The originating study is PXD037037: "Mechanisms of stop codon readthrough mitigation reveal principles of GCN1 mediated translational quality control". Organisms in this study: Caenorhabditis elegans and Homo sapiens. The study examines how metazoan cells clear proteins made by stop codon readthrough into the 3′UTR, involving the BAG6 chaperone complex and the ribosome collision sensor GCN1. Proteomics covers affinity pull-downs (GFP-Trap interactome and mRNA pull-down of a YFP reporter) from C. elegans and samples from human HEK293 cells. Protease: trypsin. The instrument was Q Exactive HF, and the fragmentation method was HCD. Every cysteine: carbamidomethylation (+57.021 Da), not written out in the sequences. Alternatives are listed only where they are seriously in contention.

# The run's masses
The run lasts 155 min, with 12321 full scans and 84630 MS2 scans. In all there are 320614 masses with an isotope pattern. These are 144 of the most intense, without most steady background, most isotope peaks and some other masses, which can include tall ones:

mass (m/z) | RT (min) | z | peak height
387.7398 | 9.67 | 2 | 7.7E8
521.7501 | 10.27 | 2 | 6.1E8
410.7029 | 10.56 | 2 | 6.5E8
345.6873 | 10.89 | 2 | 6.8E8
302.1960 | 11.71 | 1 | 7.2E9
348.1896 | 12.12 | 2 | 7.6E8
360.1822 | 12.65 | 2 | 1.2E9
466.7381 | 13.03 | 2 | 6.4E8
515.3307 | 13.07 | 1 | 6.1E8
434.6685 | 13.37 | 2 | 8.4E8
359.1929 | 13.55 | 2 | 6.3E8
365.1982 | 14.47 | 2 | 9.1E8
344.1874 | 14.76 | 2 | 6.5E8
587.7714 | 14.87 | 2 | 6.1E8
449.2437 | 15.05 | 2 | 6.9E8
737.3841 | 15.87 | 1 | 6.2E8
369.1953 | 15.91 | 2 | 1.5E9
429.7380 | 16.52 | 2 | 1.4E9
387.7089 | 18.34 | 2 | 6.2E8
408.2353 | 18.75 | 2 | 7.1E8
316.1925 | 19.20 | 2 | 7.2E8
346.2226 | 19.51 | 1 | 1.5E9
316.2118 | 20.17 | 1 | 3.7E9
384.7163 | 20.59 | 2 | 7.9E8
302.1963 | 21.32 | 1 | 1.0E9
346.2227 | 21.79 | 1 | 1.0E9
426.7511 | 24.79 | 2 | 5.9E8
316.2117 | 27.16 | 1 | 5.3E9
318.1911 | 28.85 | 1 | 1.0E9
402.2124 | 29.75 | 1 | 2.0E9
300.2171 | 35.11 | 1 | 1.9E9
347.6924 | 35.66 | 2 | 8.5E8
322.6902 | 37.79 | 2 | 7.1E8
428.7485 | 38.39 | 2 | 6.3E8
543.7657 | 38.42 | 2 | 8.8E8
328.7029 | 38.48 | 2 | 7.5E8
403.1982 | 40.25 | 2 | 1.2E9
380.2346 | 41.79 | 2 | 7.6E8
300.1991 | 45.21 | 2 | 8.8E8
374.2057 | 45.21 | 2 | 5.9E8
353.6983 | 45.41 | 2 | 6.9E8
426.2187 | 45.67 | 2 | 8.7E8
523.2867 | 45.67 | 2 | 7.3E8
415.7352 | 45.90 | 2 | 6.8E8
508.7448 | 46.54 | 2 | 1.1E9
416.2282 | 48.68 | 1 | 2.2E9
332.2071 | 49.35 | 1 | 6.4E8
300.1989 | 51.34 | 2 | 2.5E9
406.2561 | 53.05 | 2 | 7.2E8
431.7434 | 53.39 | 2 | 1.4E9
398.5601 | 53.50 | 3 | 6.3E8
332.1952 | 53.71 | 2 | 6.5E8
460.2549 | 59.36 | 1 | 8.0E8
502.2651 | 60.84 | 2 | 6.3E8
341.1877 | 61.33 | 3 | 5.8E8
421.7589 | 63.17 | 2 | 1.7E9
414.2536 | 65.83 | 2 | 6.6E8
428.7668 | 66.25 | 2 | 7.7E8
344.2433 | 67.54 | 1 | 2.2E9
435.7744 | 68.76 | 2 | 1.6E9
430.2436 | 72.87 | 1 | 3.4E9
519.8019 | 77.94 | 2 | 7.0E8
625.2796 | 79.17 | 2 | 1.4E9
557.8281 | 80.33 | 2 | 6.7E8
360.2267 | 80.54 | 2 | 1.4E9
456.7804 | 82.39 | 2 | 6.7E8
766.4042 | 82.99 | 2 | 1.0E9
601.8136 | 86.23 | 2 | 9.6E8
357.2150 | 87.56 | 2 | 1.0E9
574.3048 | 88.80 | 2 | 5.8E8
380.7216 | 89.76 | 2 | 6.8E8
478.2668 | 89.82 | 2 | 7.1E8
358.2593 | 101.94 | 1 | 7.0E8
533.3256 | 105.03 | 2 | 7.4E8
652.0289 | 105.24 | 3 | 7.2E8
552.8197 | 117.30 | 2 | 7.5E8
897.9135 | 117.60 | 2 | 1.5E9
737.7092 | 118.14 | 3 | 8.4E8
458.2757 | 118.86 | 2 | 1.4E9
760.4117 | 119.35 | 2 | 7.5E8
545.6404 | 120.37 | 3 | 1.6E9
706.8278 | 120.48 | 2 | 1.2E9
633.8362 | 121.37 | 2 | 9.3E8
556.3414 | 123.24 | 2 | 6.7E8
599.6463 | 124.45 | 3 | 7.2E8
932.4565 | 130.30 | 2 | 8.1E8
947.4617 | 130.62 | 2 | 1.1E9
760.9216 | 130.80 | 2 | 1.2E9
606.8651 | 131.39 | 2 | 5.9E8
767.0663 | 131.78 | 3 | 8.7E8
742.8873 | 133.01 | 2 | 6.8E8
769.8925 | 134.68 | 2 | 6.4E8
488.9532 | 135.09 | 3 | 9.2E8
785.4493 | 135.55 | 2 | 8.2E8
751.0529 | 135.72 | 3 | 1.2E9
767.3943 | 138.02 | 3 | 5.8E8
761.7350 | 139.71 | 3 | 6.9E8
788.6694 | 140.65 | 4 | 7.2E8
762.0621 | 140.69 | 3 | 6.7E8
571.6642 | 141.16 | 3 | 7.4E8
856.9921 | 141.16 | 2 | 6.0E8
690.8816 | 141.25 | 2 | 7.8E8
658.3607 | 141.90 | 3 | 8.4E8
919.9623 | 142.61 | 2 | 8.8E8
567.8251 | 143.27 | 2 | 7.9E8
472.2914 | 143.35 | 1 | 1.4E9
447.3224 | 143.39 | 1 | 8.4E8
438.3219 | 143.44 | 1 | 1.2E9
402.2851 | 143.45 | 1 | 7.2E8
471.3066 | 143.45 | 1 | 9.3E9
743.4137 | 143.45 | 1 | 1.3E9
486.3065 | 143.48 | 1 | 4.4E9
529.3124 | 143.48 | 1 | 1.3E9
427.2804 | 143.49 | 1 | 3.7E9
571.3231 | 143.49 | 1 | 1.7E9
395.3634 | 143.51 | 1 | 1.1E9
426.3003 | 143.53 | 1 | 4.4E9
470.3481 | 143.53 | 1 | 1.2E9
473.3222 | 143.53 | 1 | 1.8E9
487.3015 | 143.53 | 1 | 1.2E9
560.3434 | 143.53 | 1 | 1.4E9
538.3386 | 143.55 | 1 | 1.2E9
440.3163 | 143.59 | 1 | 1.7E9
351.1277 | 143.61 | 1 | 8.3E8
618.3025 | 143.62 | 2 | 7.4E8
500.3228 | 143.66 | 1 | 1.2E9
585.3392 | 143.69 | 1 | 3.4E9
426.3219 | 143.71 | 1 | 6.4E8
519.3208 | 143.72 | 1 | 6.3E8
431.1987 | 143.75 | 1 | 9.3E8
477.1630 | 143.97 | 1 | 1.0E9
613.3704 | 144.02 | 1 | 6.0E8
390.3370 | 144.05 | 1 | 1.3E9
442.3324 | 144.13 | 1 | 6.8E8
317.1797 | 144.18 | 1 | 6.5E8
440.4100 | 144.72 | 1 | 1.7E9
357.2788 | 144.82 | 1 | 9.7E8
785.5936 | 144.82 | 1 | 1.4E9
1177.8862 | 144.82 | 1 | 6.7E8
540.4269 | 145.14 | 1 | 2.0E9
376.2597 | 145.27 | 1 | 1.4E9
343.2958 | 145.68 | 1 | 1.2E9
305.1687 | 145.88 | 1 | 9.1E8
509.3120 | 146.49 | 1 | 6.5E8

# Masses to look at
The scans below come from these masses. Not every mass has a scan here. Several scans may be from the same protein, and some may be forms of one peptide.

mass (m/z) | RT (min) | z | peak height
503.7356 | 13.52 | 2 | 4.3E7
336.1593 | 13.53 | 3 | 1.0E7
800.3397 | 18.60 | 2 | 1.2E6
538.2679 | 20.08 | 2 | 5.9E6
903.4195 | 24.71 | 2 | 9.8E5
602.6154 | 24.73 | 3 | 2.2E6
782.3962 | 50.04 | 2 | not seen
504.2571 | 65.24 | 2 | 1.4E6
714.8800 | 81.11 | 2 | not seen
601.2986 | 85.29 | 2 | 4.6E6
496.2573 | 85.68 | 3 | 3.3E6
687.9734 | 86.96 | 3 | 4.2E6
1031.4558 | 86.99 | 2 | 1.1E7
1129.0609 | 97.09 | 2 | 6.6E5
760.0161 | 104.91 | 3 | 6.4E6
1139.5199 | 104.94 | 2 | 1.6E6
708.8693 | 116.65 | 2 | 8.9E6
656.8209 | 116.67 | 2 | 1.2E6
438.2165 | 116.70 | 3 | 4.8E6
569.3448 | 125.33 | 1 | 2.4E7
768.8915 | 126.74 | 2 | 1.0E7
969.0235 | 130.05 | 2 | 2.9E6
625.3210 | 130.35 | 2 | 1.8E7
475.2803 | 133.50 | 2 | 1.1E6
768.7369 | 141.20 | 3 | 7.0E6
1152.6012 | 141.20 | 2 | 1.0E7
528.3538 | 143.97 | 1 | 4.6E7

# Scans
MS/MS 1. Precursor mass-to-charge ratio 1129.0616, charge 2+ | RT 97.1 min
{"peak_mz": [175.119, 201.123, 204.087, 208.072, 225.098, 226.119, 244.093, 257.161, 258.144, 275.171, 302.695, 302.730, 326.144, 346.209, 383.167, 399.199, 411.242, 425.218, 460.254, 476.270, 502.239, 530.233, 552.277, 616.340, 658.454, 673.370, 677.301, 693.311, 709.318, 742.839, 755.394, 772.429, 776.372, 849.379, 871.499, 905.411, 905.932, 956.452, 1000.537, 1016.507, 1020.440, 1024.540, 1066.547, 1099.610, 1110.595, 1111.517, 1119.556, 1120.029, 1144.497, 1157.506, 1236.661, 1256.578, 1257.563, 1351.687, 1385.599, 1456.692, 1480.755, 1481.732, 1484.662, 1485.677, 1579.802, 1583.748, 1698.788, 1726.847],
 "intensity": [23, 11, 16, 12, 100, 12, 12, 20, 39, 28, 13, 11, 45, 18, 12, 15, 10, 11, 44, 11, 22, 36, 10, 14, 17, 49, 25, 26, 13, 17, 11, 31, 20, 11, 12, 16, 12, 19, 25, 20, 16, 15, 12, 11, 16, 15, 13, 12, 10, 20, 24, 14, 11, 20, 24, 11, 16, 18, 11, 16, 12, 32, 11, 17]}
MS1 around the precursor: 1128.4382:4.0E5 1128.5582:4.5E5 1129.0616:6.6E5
Peptide call: SHTGFFVEDHVEVVGGVNAQK as its M+1 isotope
Match probability: 0.99
From: Uncharacterized protein Y92H12BR.3 (Y92H12BR.3, Q9BPN8)
Assigned peaks:
225.098 b2
257.161 y2-H2O
258.144 y2-NH3
275.171 y2
326.144 b3
346.209 y3
383.167 b4
460.254 y4
502.239 a5
530.233 b5
616.340 y6
673.370 y7
677.301 b6
693.311 b12++
742.839 b13++
755.394 y8-NH3
772.429 y8
776.372 b7
871.499 y9
905.411 b8
1000.537 y10
1016.507 y19++
1020.440 b9
1099.610 y11
1119.556 precursor-H2O++
1120.029 precursor-NH3++
1157.506 b10
1236.661 y12
1256.578 b11
1351.687 y13
1385.599 b12
1456.692 a13
1480.755 y14
1484.662 b13
1485.677 b13 iso1
1579.802 y15
1583.748 b14
1726.847 y16

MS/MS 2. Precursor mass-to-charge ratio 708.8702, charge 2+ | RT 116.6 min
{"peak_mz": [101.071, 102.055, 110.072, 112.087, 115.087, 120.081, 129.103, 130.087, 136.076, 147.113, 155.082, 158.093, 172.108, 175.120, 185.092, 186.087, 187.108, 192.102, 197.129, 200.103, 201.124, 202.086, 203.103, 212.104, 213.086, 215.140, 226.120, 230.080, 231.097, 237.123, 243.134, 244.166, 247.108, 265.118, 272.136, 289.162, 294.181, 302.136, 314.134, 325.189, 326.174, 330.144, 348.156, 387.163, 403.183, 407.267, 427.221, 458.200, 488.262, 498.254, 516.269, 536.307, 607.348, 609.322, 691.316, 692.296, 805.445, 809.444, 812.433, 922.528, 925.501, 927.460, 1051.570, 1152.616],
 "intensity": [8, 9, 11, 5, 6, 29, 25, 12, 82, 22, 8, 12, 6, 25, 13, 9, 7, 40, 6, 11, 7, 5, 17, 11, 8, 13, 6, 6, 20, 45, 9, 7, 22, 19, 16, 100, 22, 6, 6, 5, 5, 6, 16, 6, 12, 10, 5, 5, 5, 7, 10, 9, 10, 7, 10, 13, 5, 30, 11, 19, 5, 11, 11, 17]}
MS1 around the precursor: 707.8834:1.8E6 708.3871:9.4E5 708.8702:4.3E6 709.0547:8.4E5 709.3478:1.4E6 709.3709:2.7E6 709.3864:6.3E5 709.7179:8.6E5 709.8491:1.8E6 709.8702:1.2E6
Peptide call: YTTELTTAEIFK
Match probability: 0.99
From: Uncharacterized protein Y92H12BR.3 (Y92H12BR.3, Q9BPN8)
Assigned peaks:
102.055 immonium E
120.081 immonium F
129.103 y1-H2O
130.087 y1-NH3
136.076 immonium Y
147.113 y1
185.092 internal TT-H2O
197.129 internal LT-H2O
203.103 internal TT
213.086 internal TE-H2O
215.140 internal LT
231.097 internal TE
237.123 a2
243.134 internal EL
247.108 b2-H2O
265.118 b2
294.181 y2
302.136 internal TAE
348.156 b3-H2O
403.183 internal TTAE
407.267 y3
536.307 y4
607.348 y5
809.444 y7
922.528 y8
1051.570 y9
1152.616 y10

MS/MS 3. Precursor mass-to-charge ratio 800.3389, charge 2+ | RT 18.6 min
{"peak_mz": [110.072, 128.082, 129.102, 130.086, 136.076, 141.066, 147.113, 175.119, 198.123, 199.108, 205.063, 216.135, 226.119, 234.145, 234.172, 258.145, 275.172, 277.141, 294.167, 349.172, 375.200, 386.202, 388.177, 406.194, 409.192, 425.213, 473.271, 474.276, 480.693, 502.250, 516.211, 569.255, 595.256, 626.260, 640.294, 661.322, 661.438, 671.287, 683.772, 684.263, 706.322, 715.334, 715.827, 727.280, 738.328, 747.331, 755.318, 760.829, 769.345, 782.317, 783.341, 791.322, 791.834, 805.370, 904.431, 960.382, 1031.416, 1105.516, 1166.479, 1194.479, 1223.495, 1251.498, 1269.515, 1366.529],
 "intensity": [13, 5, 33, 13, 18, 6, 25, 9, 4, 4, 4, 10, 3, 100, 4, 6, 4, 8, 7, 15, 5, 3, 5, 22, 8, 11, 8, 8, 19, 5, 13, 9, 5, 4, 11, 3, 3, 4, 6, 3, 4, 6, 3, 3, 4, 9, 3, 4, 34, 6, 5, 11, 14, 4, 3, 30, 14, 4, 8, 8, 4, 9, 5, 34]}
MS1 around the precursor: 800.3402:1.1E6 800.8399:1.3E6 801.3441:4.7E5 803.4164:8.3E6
Peptide call: HRDGESYDAYGN[Deamidated]SK
Match probability: 0.99
From: SXP/RAL-2 family protein Ani s 5-like cation-binding domain-containing protein (srlf-7, Q18577)
Assigned peaks:
110.072 immonium H
129.102 y1-H2O
130.086 y1-NH3
136.076 immonium Y
147.113 y1
216.135 y2-H2O
234.145 y2
277.141 b2-NH3
294.167 b2
349.172 y3
388.177 y4-H2O
406.194 y4
409.192 b3
480.693 b8++
516.211 b9++
569.255 y5
595.256 b5
626.260 b11++
640.294 y6
683.772 b12++
727.280 b13++
755.318 y7
791.322 precursor-H2O++
791.834 precursor-NH3++
960.382 b8
1031.416 b9
1166.479 a10
1194.479 b10
1251.498 b11
1366.529 b12

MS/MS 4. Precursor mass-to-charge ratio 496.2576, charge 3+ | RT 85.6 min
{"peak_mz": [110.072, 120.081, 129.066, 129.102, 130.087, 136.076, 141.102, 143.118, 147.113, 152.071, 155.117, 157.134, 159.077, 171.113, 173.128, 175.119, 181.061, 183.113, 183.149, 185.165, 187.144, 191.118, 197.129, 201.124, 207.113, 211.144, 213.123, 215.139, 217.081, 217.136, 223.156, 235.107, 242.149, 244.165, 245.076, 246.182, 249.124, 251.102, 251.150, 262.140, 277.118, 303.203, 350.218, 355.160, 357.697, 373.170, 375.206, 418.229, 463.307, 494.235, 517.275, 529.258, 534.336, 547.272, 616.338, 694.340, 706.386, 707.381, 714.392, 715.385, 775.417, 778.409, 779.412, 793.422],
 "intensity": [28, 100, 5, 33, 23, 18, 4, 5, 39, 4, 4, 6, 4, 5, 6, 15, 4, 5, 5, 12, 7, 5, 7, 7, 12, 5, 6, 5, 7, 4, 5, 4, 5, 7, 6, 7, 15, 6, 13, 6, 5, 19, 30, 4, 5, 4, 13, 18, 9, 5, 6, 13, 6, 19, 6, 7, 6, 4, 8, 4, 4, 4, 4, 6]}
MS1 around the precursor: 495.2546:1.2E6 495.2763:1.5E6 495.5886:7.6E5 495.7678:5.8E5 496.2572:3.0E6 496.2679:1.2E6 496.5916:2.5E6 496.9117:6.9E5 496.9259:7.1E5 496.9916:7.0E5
Peptide call: VIHIAGDSFEN[Deamidated]GVK
Match probability: 0.99
From: Uncharacterized protein Y92H12BR.3 (Y92H12BR.3, Q9BPN8)
Assigned peaks:
110.072 immonium H
120.081 immonium F
129.066 internal AG
129.102 y1-H2O
130.087 y1-NH3
147.113 y1
185.165 a2
207.113 internal SF-CO
217.081 internal EN[Deamidated]-CO
223.156 internal IH-CO
235.107 internal SF
242.149 internal IAG
245.076 internal EN[Deamidated]
246.182 y2
249.124 internal FE-CO
251.150 internal IH
277.118 internal FE
303.203 y3
350.218 b3
418.229 y4
463.307 b4
529.258 y5-H2O
534.336 b5
547.272 y5
694.340 y6
706.386 b7
775.417 b8-H2O
793.422 b8

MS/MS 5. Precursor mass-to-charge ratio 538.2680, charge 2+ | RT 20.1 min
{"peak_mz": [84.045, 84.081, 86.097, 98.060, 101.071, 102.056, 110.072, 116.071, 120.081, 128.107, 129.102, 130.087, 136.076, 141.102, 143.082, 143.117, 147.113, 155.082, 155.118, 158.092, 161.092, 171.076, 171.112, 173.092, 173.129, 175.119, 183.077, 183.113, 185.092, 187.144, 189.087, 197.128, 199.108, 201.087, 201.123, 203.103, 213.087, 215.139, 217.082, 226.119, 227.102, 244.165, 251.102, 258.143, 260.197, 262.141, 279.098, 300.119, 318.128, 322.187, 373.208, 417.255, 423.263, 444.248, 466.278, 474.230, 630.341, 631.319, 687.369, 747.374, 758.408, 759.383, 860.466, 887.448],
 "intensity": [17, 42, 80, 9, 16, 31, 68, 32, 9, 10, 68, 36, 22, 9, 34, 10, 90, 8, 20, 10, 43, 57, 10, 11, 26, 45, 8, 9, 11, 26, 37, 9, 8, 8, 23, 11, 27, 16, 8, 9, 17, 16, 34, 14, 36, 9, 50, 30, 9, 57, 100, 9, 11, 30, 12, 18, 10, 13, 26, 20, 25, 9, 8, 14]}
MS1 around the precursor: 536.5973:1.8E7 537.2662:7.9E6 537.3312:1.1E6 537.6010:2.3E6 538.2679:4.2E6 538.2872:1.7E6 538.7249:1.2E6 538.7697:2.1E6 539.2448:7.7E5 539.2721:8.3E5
Peptide call: STEAGSVAPEK
Match probability: 0.99
From: Cytochrome c oxidase copper chaperone (cox-17, Q9TZ68)
Assigned peaks:
84.045 immonium E-H2O
84.081 immonium K-NH3
102.056 immonium E
129.102 y1-H2O
130.087 y1-NH3
147.113 y1
161.092 a2
171.076 b2-H2O
189.087 b2
258.143 y2-H2O
300.119 b3-H2O
318.128 b3
373.208 y3
444.248 y4
630.341 y6
687.369 y7
758.408 y8
887.448 y9

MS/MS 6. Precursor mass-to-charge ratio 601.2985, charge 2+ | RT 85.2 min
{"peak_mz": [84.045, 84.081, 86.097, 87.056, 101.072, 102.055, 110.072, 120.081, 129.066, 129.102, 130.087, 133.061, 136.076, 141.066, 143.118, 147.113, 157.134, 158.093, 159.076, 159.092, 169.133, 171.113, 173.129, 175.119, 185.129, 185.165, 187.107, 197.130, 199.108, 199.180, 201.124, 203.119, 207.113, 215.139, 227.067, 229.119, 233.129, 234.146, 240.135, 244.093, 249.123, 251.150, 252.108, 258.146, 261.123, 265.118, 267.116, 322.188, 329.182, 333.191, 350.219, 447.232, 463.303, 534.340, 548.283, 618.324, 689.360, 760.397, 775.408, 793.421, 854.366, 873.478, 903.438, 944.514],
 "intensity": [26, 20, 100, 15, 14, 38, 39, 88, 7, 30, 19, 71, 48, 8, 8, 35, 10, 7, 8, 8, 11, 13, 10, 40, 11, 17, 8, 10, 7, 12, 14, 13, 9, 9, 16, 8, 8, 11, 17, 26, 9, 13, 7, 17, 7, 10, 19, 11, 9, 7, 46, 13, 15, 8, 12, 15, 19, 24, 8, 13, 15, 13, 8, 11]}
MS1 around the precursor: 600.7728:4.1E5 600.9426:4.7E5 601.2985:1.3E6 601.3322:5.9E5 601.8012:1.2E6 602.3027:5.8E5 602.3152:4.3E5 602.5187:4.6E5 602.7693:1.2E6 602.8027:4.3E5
Compared with scan 4, this peptide measures about 285.17 Da lighter. Shared peaks include scan 4's b3, b4, b5 and b8. Shifted by that mass: scan 4's y4 to 133.061 (y1 here).
Peptide call: VIHIAGDSFEN
Match probability: 0.99
From: Uncharacterized protein Y92H12BR.3 (Y92H12BR.3, Q9BPN8)
Assigned peaks:
84.045 immonium E-H2O
86.097 immonium L/I
87.056 immonium N
102.055 immonium E
110.072 immonium H
120.081 immonium F
133.061 y1
185.165 a2
244.093 y2-H2O
322.188 internal HIA
350.219 b3
463.303 b4
534.340 b5
775.408 b8-H2O
793.421 b8

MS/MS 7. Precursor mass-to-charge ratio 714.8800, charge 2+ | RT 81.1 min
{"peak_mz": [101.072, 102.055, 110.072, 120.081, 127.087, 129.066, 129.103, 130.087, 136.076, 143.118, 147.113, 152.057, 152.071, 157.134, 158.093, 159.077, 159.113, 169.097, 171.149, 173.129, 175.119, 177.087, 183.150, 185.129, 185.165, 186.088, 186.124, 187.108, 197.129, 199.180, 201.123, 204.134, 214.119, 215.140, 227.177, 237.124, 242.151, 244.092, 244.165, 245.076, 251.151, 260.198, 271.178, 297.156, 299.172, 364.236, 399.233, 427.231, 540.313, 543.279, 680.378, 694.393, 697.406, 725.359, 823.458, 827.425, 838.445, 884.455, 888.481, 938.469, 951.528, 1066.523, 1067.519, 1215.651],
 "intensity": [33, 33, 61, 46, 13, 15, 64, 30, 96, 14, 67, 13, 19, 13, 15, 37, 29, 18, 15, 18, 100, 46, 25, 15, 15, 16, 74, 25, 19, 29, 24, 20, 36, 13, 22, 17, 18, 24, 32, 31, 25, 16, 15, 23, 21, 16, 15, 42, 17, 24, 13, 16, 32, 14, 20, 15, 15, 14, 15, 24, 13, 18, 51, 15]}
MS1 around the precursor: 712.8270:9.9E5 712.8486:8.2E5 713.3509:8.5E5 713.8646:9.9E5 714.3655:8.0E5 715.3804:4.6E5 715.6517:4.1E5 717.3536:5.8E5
Peptide call: NVTYLLDGAHTPK
Match probability: 0.99
From: Putative folylpolyglutamate synthase (F25B5.6, Q09509)
Assigned peaks:
110.072 immonium H
129.103 y1-H2O
130.087 y1-NH3
136.076 immonium Y
147.113 y1
186.124 a2
214.119 b2
244.092 internal DGA
244.165 y2
297.156 b3-H2O
725.359 y7
838.445 y8
951.528 y9
1066.523 b10-H2O
1067.519 b10-NH3
1215.651 y11

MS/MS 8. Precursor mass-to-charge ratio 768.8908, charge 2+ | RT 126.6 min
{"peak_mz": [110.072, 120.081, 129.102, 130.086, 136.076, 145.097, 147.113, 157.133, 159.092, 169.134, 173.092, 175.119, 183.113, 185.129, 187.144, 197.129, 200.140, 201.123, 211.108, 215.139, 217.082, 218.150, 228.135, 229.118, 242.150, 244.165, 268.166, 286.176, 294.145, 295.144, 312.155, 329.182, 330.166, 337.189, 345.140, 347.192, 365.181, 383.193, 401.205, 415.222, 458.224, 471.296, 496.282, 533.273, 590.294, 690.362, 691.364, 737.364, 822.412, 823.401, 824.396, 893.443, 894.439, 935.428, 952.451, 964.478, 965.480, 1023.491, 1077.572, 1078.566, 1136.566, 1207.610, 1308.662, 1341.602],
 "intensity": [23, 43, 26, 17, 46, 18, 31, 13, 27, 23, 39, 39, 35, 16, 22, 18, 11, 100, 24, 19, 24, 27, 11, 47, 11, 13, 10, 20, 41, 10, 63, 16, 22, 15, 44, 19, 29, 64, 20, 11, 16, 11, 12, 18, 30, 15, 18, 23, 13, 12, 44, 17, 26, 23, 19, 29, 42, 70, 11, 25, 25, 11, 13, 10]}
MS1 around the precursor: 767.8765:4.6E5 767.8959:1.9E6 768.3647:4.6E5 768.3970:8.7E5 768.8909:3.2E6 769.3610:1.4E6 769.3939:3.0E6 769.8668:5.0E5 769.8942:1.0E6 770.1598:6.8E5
Peptide call: EVTALAQSFGWEAK
Match probability: 0.99
From: Eukaryotic translation initiation factor 3 subunit K (eif-3.K, Q9XUP3)
Assigned peaks:
120.081 immonium F
129.102 y1-H2O
130.086 y1-NH3
145.097 internal TA-CO
147.113 y1
157.133 internal AL-CO
159.092 immonium W
173.092 internal TA
185.129 internal AL
200.140 y2-H2O
201.123 a2
211.108 b2-H2O
218.150 y2
229.118 b2
268.166 internal TAL-H2O
286.176 internal TAL
312.155 b3-H2O
329.182 y3-H2O
330.166 b3
347.192 y3
383.193 b4-H2O
401.205 b4
496.282 b5-H2O
533.273 y4
590.294 y5
737.364 y6
824.396 y7
935.428 y8-NH3
952.451 y8
1023.491 y9
1136.566 y10
1207.610 y11
1308.662 y12

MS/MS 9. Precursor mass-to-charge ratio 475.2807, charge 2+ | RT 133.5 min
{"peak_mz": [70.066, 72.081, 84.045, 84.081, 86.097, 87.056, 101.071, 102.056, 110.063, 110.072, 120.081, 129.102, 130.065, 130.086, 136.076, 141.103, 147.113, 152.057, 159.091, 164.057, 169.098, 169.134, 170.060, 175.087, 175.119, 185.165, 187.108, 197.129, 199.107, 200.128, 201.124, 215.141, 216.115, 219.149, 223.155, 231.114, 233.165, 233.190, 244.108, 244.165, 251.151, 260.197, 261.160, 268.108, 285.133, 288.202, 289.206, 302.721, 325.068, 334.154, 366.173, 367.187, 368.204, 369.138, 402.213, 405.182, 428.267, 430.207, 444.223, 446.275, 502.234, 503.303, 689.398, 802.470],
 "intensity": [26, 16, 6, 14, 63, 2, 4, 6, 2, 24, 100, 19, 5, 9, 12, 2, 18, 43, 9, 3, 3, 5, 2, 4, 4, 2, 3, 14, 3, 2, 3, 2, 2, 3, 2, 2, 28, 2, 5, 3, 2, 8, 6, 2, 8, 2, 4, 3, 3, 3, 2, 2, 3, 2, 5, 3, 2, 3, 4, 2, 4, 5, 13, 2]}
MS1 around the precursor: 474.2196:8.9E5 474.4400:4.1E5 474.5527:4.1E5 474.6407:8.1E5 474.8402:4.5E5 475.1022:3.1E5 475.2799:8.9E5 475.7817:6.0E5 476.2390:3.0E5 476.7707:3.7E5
Peptide call: FLSVGWLK
Match probability: 0.99
From: PH domain-containing protein (pkhm-2, A0A8S4QCL7)
Assigned peaks:
72.081 immonium V
84.081 immonium K-NH3
86.097 immonium L/I
120.081 immonium F
129.102 y1-H2O
130.086 y1-NH3
147.113 y1
159.091 immonium W
169.098 internal SV-H2O
187.108 internal SV
201.124 internal LS
216.115 internal GW-CO
233.165 a2
244.108 internal GW
260.197 y2
261.160 b2
428.267 y3-H2O
430.207 internal SVGW
446.275 y3
503.303 y4
689.398 y6

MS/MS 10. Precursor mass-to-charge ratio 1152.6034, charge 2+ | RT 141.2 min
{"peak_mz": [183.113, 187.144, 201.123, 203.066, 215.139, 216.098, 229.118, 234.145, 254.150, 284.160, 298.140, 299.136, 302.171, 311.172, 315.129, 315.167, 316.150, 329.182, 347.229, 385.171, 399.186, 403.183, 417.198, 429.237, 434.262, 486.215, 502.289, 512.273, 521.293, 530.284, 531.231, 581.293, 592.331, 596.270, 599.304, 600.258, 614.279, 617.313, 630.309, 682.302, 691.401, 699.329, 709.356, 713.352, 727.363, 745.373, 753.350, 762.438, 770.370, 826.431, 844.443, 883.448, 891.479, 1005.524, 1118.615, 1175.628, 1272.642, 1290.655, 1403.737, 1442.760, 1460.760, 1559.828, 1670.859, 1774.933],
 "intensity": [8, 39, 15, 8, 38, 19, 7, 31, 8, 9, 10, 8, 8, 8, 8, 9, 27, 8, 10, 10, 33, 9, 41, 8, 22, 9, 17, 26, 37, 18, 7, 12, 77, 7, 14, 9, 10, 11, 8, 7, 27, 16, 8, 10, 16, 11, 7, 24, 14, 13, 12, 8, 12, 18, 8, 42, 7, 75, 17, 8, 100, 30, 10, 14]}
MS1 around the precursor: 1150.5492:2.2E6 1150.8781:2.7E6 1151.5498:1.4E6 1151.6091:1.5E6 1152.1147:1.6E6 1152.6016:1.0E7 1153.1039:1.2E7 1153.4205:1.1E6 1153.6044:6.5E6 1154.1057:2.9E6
Peptide call: TLSDLSQVGLN[Deamidated]GLNEAVASSISK
Match probability: 0.99
From: Uncharacterized protein Y92H12BR.3 (Y92H12BR.3, Q9BPN8)
Assigned peaks:
183.113 internal LS-H2O
187.144 a2
201.123 internal LS
203.066 internal SD
215.139 b2
216.098 internal SQ
229.118 internal DL
234.145 y2
284.160 b3-H2O
298.140 internal LSD-H2O
302.171 b3
311.172 internal LSQ-H2O
315.129 internal NEA
315.167 internal SQV
316.150 internal LSD
329.182 internal LSQ
347.229 y3
399.186 b4-H2O
403.183 internal SDLS
417.198 b4
429.237 internal LSDL
434.262 y4
502.289 a5
512.273 b5-H2O
521.293 y5
530.284 b5
592.331 y6
599.304 b6-H2O
617.313 b6
691.401 y7
727.363 b7-H2O
745.373 b7
762.438 y8
826.431 b8-H2O
844.443 b8
883.448 b9-H2O
891.479 y9
1005.524 y10
1118.615 y11
1175.628 y12
1272.642 y13-H2O
1290.655 y13
1403.737 y14
1442.760 y15-H2O
1460.760 y15
1559.828 y16
1670.859 y17-NH3
1774.933 y18

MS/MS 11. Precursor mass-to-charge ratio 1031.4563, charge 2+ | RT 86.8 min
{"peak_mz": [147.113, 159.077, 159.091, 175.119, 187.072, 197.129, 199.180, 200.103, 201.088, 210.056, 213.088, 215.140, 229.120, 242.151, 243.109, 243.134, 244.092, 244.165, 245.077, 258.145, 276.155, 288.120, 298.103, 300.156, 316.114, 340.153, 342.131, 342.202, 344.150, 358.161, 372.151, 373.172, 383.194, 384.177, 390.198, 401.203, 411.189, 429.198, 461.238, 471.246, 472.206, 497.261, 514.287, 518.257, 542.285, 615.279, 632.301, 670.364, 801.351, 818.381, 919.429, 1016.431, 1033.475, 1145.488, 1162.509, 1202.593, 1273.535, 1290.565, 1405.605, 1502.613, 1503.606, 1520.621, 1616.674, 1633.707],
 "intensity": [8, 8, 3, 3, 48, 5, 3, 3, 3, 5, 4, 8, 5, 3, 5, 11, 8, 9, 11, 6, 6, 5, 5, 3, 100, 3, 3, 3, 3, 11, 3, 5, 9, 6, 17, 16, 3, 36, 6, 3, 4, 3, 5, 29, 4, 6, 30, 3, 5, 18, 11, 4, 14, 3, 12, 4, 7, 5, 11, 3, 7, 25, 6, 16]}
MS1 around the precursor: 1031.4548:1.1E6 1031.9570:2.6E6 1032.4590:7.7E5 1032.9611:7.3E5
Peptide call: ADEILDDQENTWNGANEK
Match probability: 0.99
From: SXP/RAL-2 family protein Ani s 5-like cation-binding domain-containing protein (srlf-7, Q18577)
Assigned peaks:
147.113 y1
159.077 a2
159.091 immonium W
187.072 b2
215.140 internal EI-CO
229.120 internal LD
243.109 internal NGA
243.134 internal EI
244.092 internal DQ
245.077 internal DE
258.145 y2-H2O
276.155 y2
288.120 a3
298.103 b3-H2O
316.114 b3
340.153 internal DEI-H2O
342.202 internal ILD
358.161 internal DEI
372.151 internal QEN
373.172 y3-NH3
390.198 y3
401.203 a4
411.189 b4-H2O
429.198 b4
461.238 y4
471.246 internal DEIL
472.206 internal LDDQ
514.287 a5
518.257 y5
542.285 b5
615.279 y6-NH3
632.301 y6
801.351 y7-NH3
818.381 y7
919.429 y8
1033.475 y9
1145.488 y10-NH3
1162.509 y10
1273.535 y11-NH3
1290.565 y11
1405.605 y12
1502.613 y13-H2O
1503.606 y13-NH3
1520.621 y13
1616.674 y14-NH3
1633.707 y14

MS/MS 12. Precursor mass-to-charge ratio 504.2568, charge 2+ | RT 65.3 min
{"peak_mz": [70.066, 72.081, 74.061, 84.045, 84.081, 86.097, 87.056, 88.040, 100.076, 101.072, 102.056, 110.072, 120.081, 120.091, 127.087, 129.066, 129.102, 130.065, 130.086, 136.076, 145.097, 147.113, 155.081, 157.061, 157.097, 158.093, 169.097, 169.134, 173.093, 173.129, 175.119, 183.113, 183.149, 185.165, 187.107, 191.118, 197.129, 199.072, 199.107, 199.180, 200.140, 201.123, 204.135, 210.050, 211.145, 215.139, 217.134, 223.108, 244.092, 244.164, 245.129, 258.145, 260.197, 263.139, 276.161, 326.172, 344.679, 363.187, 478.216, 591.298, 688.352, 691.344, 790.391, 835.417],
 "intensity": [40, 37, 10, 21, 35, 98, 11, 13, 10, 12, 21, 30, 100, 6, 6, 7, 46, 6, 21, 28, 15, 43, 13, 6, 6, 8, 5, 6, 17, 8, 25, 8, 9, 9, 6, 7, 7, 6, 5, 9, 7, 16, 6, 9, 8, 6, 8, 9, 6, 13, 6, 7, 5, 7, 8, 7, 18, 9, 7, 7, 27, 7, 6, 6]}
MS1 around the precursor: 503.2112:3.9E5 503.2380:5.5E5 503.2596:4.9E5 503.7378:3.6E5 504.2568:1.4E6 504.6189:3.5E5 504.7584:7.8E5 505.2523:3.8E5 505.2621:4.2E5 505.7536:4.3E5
Peptide call: ATFPLDSEK
Match probability: 0.99
From: Not3 domain-containing protein (ntl-3, G5EFX8)
Assigned peaks:
70.066 immonium P
74.061 immonium T
84.045 immonium E-H2O
84.081 immonium K-NH3
86.097 immonium L/I
88.040 immonium D
102.056 immonium E
120.081 immonium F
129.102 y1-H2O
130.086 y1-NH3
145.097 a2
147.113 y1
155.081 b2-H2O
173.093 b2
183.149 internal PL-CO
211.145 internal PL
217.134 internal FP-CO
245.129 internal FP
258.145 y2-H2O
326.172 internal PLD
344.679 y6++
363.187 y3
478.216 y4
591.298 y5
688.352 y6
835.417 y7

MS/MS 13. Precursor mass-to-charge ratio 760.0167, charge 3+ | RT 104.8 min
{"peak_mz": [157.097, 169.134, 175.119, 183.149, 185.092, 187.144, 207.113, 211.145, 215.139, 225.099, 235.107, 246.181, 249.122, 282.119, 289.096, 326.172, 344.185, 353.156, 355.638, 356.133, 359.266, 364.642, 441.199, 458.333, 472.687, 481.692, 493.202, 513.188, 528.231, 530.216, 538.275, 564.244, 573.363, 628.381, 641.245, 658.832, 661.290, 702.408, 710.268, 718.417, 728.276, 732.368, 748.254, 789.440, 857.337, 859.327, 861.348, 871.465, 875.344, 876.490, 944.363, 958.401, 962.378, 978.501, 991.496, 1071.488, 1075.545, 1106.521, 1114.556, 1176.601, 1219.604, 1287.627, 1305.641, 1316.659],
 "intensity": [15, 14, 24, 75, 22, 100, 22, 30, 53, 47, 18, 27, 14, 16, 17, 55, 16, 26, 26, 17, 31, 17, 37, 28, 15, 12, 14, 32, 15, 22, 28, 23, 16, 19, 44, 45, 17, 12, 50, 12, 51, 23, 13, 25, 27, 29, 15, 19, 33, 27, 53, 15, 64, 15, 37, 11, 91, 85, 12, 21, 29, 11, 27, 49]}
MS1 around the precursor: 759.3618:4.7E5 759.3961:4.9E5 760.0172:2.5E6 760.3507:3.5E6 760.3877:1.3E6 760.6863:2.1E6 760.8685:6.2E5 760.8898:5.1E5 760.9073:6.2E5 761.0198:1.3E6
Peptide call: SHGACQSFSPLDDSSEDVLVK
Match probability: 0.99
From: Uncharacterized protein Y92H12BR.3 (Y92H12BR.3, Q9BPN8)
Assigned peaks:
157.097 internal SP-CO
183.149 internal PL-CO
185.092 internal SP
207.113 internal SF-CO
211.145 internal PL
225.099 b2
235.107 internal SF
246.181 y2
282.119 b3
289.096 internal CQ
326.172 internal PLD
353.156 b4
355.638 b7-H2O++
356.133 b7-NH3++
359.266 y3
364.642 b7++
441.199 internal PLDD
458.333 y4
472.687 b9-H2O++
481.692 b9++
513.188 b5
528.231 internal PLDDS
530.216 b10++
573.363 y5
641.245 b6
658.832 y12++
702.408 y6
710.268 b7-H2O
728.276 b7
789.440 y7
857.337 b8-H2O
875.344 b8
944.363 b9-H2O
962.378 b9
991.496 y9
1106.521 y10
1219.604 y11
1316.659 y12

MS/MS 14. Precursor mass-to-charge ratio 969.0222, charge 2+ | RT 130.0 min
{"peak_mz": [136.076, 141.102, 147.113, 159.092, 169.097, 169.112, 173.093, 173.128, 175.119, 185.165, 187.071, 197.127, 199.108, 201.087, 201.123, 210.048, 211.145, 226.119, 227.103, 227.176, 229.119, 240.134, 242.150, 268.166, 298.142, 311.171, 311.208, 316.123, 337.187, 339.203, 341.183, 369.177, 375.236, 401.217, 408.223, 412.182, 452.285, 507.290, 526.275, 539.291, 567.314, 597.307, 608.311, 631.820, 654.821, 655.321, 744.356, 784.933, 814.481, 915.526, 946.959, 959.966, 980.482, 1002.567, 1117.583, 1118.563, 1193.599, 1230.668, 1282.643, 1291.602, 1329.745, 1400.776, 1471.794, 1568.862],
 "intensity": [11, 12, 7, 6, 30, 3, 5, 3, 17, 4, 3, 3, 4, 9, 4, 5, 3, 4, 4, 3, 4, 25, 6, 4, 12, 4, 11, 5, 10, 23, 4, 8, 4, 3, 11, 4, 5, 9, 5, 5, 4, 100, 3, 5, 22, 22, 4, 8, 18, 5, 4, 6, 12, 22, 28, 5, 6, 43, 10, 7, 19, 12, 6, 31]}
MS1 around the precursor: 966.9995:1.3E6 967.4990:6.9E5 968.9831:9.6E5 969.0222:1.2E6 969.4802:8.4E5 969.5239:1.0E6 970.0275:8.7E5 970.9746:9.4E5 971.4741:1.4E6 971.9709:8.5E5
Peptide call: AEPAPAAVIDSTPTQLSLR
Match probability: 0.99
From: PH domain-containing protein (pkhm-2, A0A8S4QCL7)
Assigned peaks:
173.093 a2
175.119 y1
201.087 b2
240.134 internal APA
242.150 internal AAV
298.142 b3
311.171 internal APAA
337.187 internal PAPA
339.203 internal PAAV
341.183 a4
369.177 b4
375.236 y3
408.223 internal PAPAA
452.285 internal PAAVI
507.290 internal PAPAAV
567.314 internal PAAVID
608.311 b7
784.933 y15++
814.481 y7
915.526 y8
1002.567 y9
1117.583 y10
1230.668 y11
1329.745 y12
1400.776 y13
1471.794 y14
1568.862 y15

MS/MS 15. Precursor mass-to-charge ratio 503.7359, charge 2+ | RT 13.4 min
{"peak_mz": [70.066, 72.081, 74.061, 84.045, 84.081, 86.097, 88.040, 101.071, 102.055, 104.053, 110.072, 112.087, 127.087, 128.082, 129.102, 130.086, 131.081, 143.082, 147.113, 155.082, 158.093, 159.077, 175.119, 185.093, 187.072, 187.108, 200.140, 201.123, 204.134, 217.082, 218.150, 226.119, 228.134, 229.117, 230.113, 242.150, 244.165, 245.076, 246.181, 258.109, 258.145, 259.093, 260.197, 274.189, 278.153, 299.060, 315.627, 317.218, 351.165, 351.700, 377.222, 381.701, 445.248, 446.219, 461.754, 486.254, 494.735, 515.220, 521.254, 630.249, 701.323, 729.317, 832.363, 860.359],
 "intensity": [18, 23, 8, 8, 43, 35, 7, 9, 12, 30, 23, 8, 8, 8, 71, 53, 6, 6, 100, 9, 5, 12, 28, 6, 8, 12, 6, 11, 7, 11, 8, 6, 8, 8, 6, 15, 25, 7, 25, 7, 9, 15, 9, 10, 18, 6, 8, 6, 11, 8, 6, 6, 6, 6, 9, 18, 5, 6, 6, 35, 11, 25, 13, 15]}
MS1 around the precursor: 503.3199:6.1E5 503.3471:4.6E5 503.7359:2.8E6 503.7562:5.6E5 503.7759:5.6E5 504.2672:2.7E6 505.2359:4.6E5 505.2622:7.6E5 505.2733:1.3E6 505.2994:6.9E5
Peptide call: DENRDVMK
Match probability: 0.98
From: SXP/RAL-2 family protein Ani s 5-like cation-binding domain-containing protein (srlf-7, Q18577)
Assigned peaks:
72.081 immonium V
84.045 immonium E-H2O
84.081 immonium K-NH3
88.040 a1
102.055 immonium E
104.053 immonium M
112.087 immonium R-NH3
129.102 y1-H2O
130.086 y1-NH3
147.113 y1
217.082 a2
245.076 b2
278.153 y2
315.627 b5++
377.222 y3
381.701 y6++
446.219 y7++
494.735 precursor-H2O++
515.220 b4
630.249 b5
701.323 a6
729.317 b6
832.363 a7
860.359 b7

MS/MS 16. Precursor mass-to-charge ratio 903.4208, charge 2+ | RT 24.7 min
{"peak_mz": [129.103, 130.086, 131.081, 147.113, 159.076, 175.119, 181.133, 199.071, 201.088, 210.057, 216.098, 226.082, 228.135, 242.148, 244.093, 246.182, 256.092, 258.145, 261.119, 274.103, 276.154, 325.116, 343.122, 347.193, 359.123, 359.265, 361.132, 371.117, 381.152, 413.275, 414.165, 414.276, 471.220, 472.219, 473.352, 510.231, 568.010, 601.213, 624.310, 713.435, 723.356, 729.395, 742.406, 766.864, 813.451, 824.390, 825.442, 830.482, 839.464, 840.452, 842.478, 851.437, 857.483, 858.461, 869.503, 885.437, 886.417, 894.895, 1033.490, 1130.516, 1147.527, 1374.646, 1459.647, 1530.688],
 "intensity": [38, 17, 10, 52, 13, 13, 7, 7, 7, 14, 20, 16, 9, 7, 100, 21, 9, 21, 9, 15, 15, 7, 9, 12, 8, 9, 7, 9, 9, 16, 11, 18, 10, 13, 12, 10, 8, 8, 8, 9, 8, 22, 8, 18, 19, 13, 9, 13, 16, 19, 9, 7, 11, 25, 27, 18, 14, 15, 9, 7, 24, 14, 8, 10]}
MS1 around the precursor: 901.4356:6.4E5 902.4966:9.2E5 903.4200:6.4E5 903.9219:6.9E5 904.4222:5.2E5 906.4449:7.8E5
Peptide call: SADSANLNASRDEQAEK
Match probability: 0.99
From: Putative folylpolyglutamate synthase (F25B5.6, Q09509)
Assigned peaks:
129.103 y1-H2O
130.086 y1-NH3
131.081 a2
147.113 y1
159.076 b2
256.092 b3-H2O
258.145 y2-H2O
274.103 b3
276.154 y2
343.122 b4-H2O
347.193 y3
361.132 b4
414.165 b5-H2O
723.356 y13++
766.864 y14++
824.390 y15++
894.895 precursor-NH3++
1033.490 y9
1130.516 y10-NH3
1147.527 y10
1374.646 y12
1459.647 b14
1530.688 b15

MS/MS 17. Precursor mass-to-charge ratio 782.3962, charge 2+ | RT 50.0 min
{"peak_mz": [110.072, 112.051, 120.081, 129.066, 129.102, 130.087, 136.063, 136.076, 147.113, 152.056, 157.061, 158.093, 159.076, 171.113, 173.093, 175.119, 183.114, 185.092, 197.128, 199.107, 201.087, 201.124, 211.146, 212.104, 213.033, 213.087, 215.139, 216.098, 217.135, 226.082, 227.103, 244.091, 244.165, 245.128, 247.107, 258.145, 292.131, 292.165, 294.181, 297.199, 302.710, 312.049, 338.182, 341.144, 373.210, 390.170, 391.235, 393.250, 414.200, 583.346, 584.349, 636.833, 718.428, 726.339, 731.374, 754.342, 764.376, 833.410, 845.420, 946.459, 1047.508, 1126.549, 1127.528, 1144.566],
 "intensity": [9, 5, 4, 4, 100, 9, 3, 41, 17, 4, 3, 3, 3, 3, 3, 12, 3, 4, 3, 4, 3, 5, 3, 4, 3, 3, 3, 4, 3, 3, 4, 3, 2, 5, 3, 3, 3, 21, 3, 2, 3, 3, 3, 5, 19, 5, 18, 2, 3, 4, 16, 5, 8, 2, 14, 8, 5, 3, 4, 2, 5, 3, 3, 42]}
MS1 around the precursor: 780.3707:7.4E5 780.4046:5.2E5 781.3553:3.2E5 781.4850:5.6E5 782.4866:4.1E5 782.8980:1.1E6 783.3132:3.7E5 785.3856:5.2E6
Peptide call: GAYKPTTNPNEPFK
Match probability: 0.99
From: Eukaryotic translation initiation factor 3 subunit K (eif-3.K, Q9XUP3)
Assigned peaks:
120.081 immonium F
129.066 b2
129.102 y1-H2O
130.087 y1-NH3
136.076 immonium Y
147.113 y1
292.131 b3
294.181 y2
341.144 internal PNE
391.235 y3
414.200 y7-H2O++
636.833 y11++
731.374 y6
833.410 b8
845.420 y7
946.459 y8
1047.508 y9
1126.549 y10-H2O
1127.528 y10-NH3
1144.566 y10

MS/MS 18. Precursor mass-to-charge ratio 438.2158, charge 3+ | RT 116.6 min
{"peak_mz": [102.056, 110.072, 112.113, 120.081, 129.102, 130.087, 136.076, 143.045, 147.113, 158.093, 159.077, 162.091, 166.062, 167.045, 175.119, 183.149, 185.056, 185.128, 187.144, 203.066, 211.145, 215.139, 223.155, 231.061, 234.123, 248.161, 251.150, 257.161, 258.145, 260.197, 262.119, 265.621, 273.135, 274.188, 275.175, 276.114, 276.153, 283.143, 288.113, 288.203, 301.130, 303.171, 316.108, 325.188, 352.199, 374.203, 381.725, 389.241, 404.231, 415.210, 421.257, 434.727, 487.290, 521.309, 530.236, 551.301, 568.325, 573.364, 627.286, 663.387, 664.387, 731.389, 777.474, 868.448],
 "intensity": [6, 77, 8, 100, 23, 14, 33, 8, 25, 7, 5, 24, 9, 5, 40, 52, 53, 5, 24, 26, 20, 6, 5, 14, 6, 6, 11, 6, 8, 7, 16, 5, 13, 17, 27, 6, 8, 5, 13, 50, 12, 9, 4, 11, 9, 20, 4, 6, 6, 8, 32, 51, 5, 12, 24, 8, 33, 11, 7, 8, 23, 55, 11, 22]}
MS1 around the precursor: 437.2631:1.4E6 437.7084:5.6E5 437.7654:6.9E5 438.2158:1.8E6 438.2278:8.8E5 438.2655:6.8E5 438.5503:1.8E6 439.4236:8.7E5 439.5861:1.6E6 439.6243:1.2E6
Peptide call: DDTIHYFFVR
Match probability: 0.99
From: PH domain-containing protein (pkhm-2, A0A8S4QCL7)
Assigned peaks:
110.072 immonium H
120.081 immonium F
136.076 immonium Y
158.093 y1-NH3
175.119 y1
187.144 internal TI-CO
203.066 a2
215.139 internal TI
223.155 internal IH-CO
231.061 b2
251.150 internal IH
257.161 y2-NH3
273.135 internal HY-CO
274.188 y2
276.153 y4-NH3++
301.130 internal HY
352.199 internal TIH
404.231 y3-NH3
421.257 y3
434.727 y6++
551.301 y4-NH3
568.325 y4
731.389 y5
868.448 y6

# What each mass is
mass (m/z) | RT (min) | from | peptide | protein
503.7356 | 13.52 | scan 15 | DENRDVMK | srlf-7
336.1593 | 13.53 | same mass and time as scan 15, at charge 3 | DENRDVMK | srlf-7
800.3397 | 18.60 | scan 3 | HRDGESYDAYGN[Deamidated]SK | srlf-7
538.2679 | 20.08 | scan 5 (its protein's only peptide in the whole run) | STEAGSVAPEK | cox-17 (rests on one peptide)
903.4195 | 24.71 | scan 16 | SADSANLNASRDEQAEK | F25B5.6
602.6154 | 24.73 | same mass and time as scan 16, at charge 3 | SADSANLNASRDEQAEK | F25B5.6
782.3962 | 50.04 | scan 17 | GAYKPTTNPNEPFK | eif-3.K
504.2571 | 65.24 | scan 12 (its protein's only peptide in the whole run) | ATFPLDSEK | ntl-3 (rests on one peptide)
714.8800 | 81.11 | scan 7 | NVTYLLDGAHTPK | F25B5.6
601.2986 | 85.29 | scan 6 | VIHIAGDSFEN | Y92H12BR.3
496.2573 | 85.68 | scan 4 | VIHIAGDSFEN[Deamidated]GVK | Y92H12BR.3
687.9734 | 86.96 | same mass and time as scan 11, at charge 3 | ADEILDDQENTWNGANEK | srlf-7
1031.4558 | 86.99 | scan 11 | ADEILDDQENTWNGANEK | srlf-7
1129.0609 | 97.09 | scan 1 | SHTGFFVEDHVEVVGGVNAQK as its M+1 isotope | Y92H12BR.3
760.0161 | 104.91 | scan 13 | SHGACQSFSPLDDSSEDVLVK | Y92H12BR.3
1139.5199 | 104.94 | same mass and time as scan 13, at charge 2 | SHGACQSFSPLDDSSEDVLVK | Y92H12BR.3
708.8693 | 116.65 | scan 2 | YTTELTTAEIFK | Y92H12BR.3
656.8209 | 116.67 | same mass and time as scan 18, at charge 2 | DDTIHYFFVR | pkhm-2
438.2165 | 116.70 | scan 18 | DDTIHYFFVR | pkhm-2
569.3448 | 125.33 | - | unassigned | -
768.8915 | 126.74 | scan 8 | EVTALAQSFGWEAK | eif-3.K
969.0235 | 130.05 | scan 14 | AEPAPAAVIDSTPTQLSLR | pkhm-2
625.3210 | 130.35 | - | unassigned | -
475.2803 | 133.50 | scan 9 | FLSVGWLK | pkhm-2
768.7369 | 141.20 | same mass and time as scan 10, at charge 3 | TLSDLSQVGLN[Deamidated]GLNEAVASSISK | Y92H12BR.3
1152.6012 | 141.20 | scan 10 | TLSDLSQVGLN[Deamidated]GLNEAVASSISK | Y92H12BR.3
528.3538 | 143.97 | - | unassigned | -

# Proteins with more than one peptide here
- Scans 1, 2, 4, 6, 10 and 13: 6 peptides of Uncharacterized protein Y92H12BR.3 (Y92H12BR.3, Q9BPN8). These scans cover residues 147-167, 292-305, 334-354, 472-494 and 538-549 of its 637 residues.
- Scans 3, 11 and 15: 3 peptides of SXP/RAL-2 family protein Ani s 5-like cation-binding domain-containing protein (srlf-7, Q18577). These scans cover residues 120-137, 144-151 and 229-242 of its 251 residues.
- Scans 7 and 16: 2 peptides of Putative folylpolyglutamate synthase (F25B5.6, Q09509). These scans cover residues 351-363 and 427-443 of its 510 residues.
- Scans 8 and 17: 2 peptides of Eukaryotic translation initiation factor 3 subunit K (eif-3.K, Q9XUP3). These scans cover residues 122-135 and 185-198 of its 240 residues.
- Scans 9, 14 and 18: 3 peptides of PH domain-containing protein (pkhm-2, A0A8S4QCL7). These scans cover residues 97-104, 169-187 and 685-694 of its 743 residues.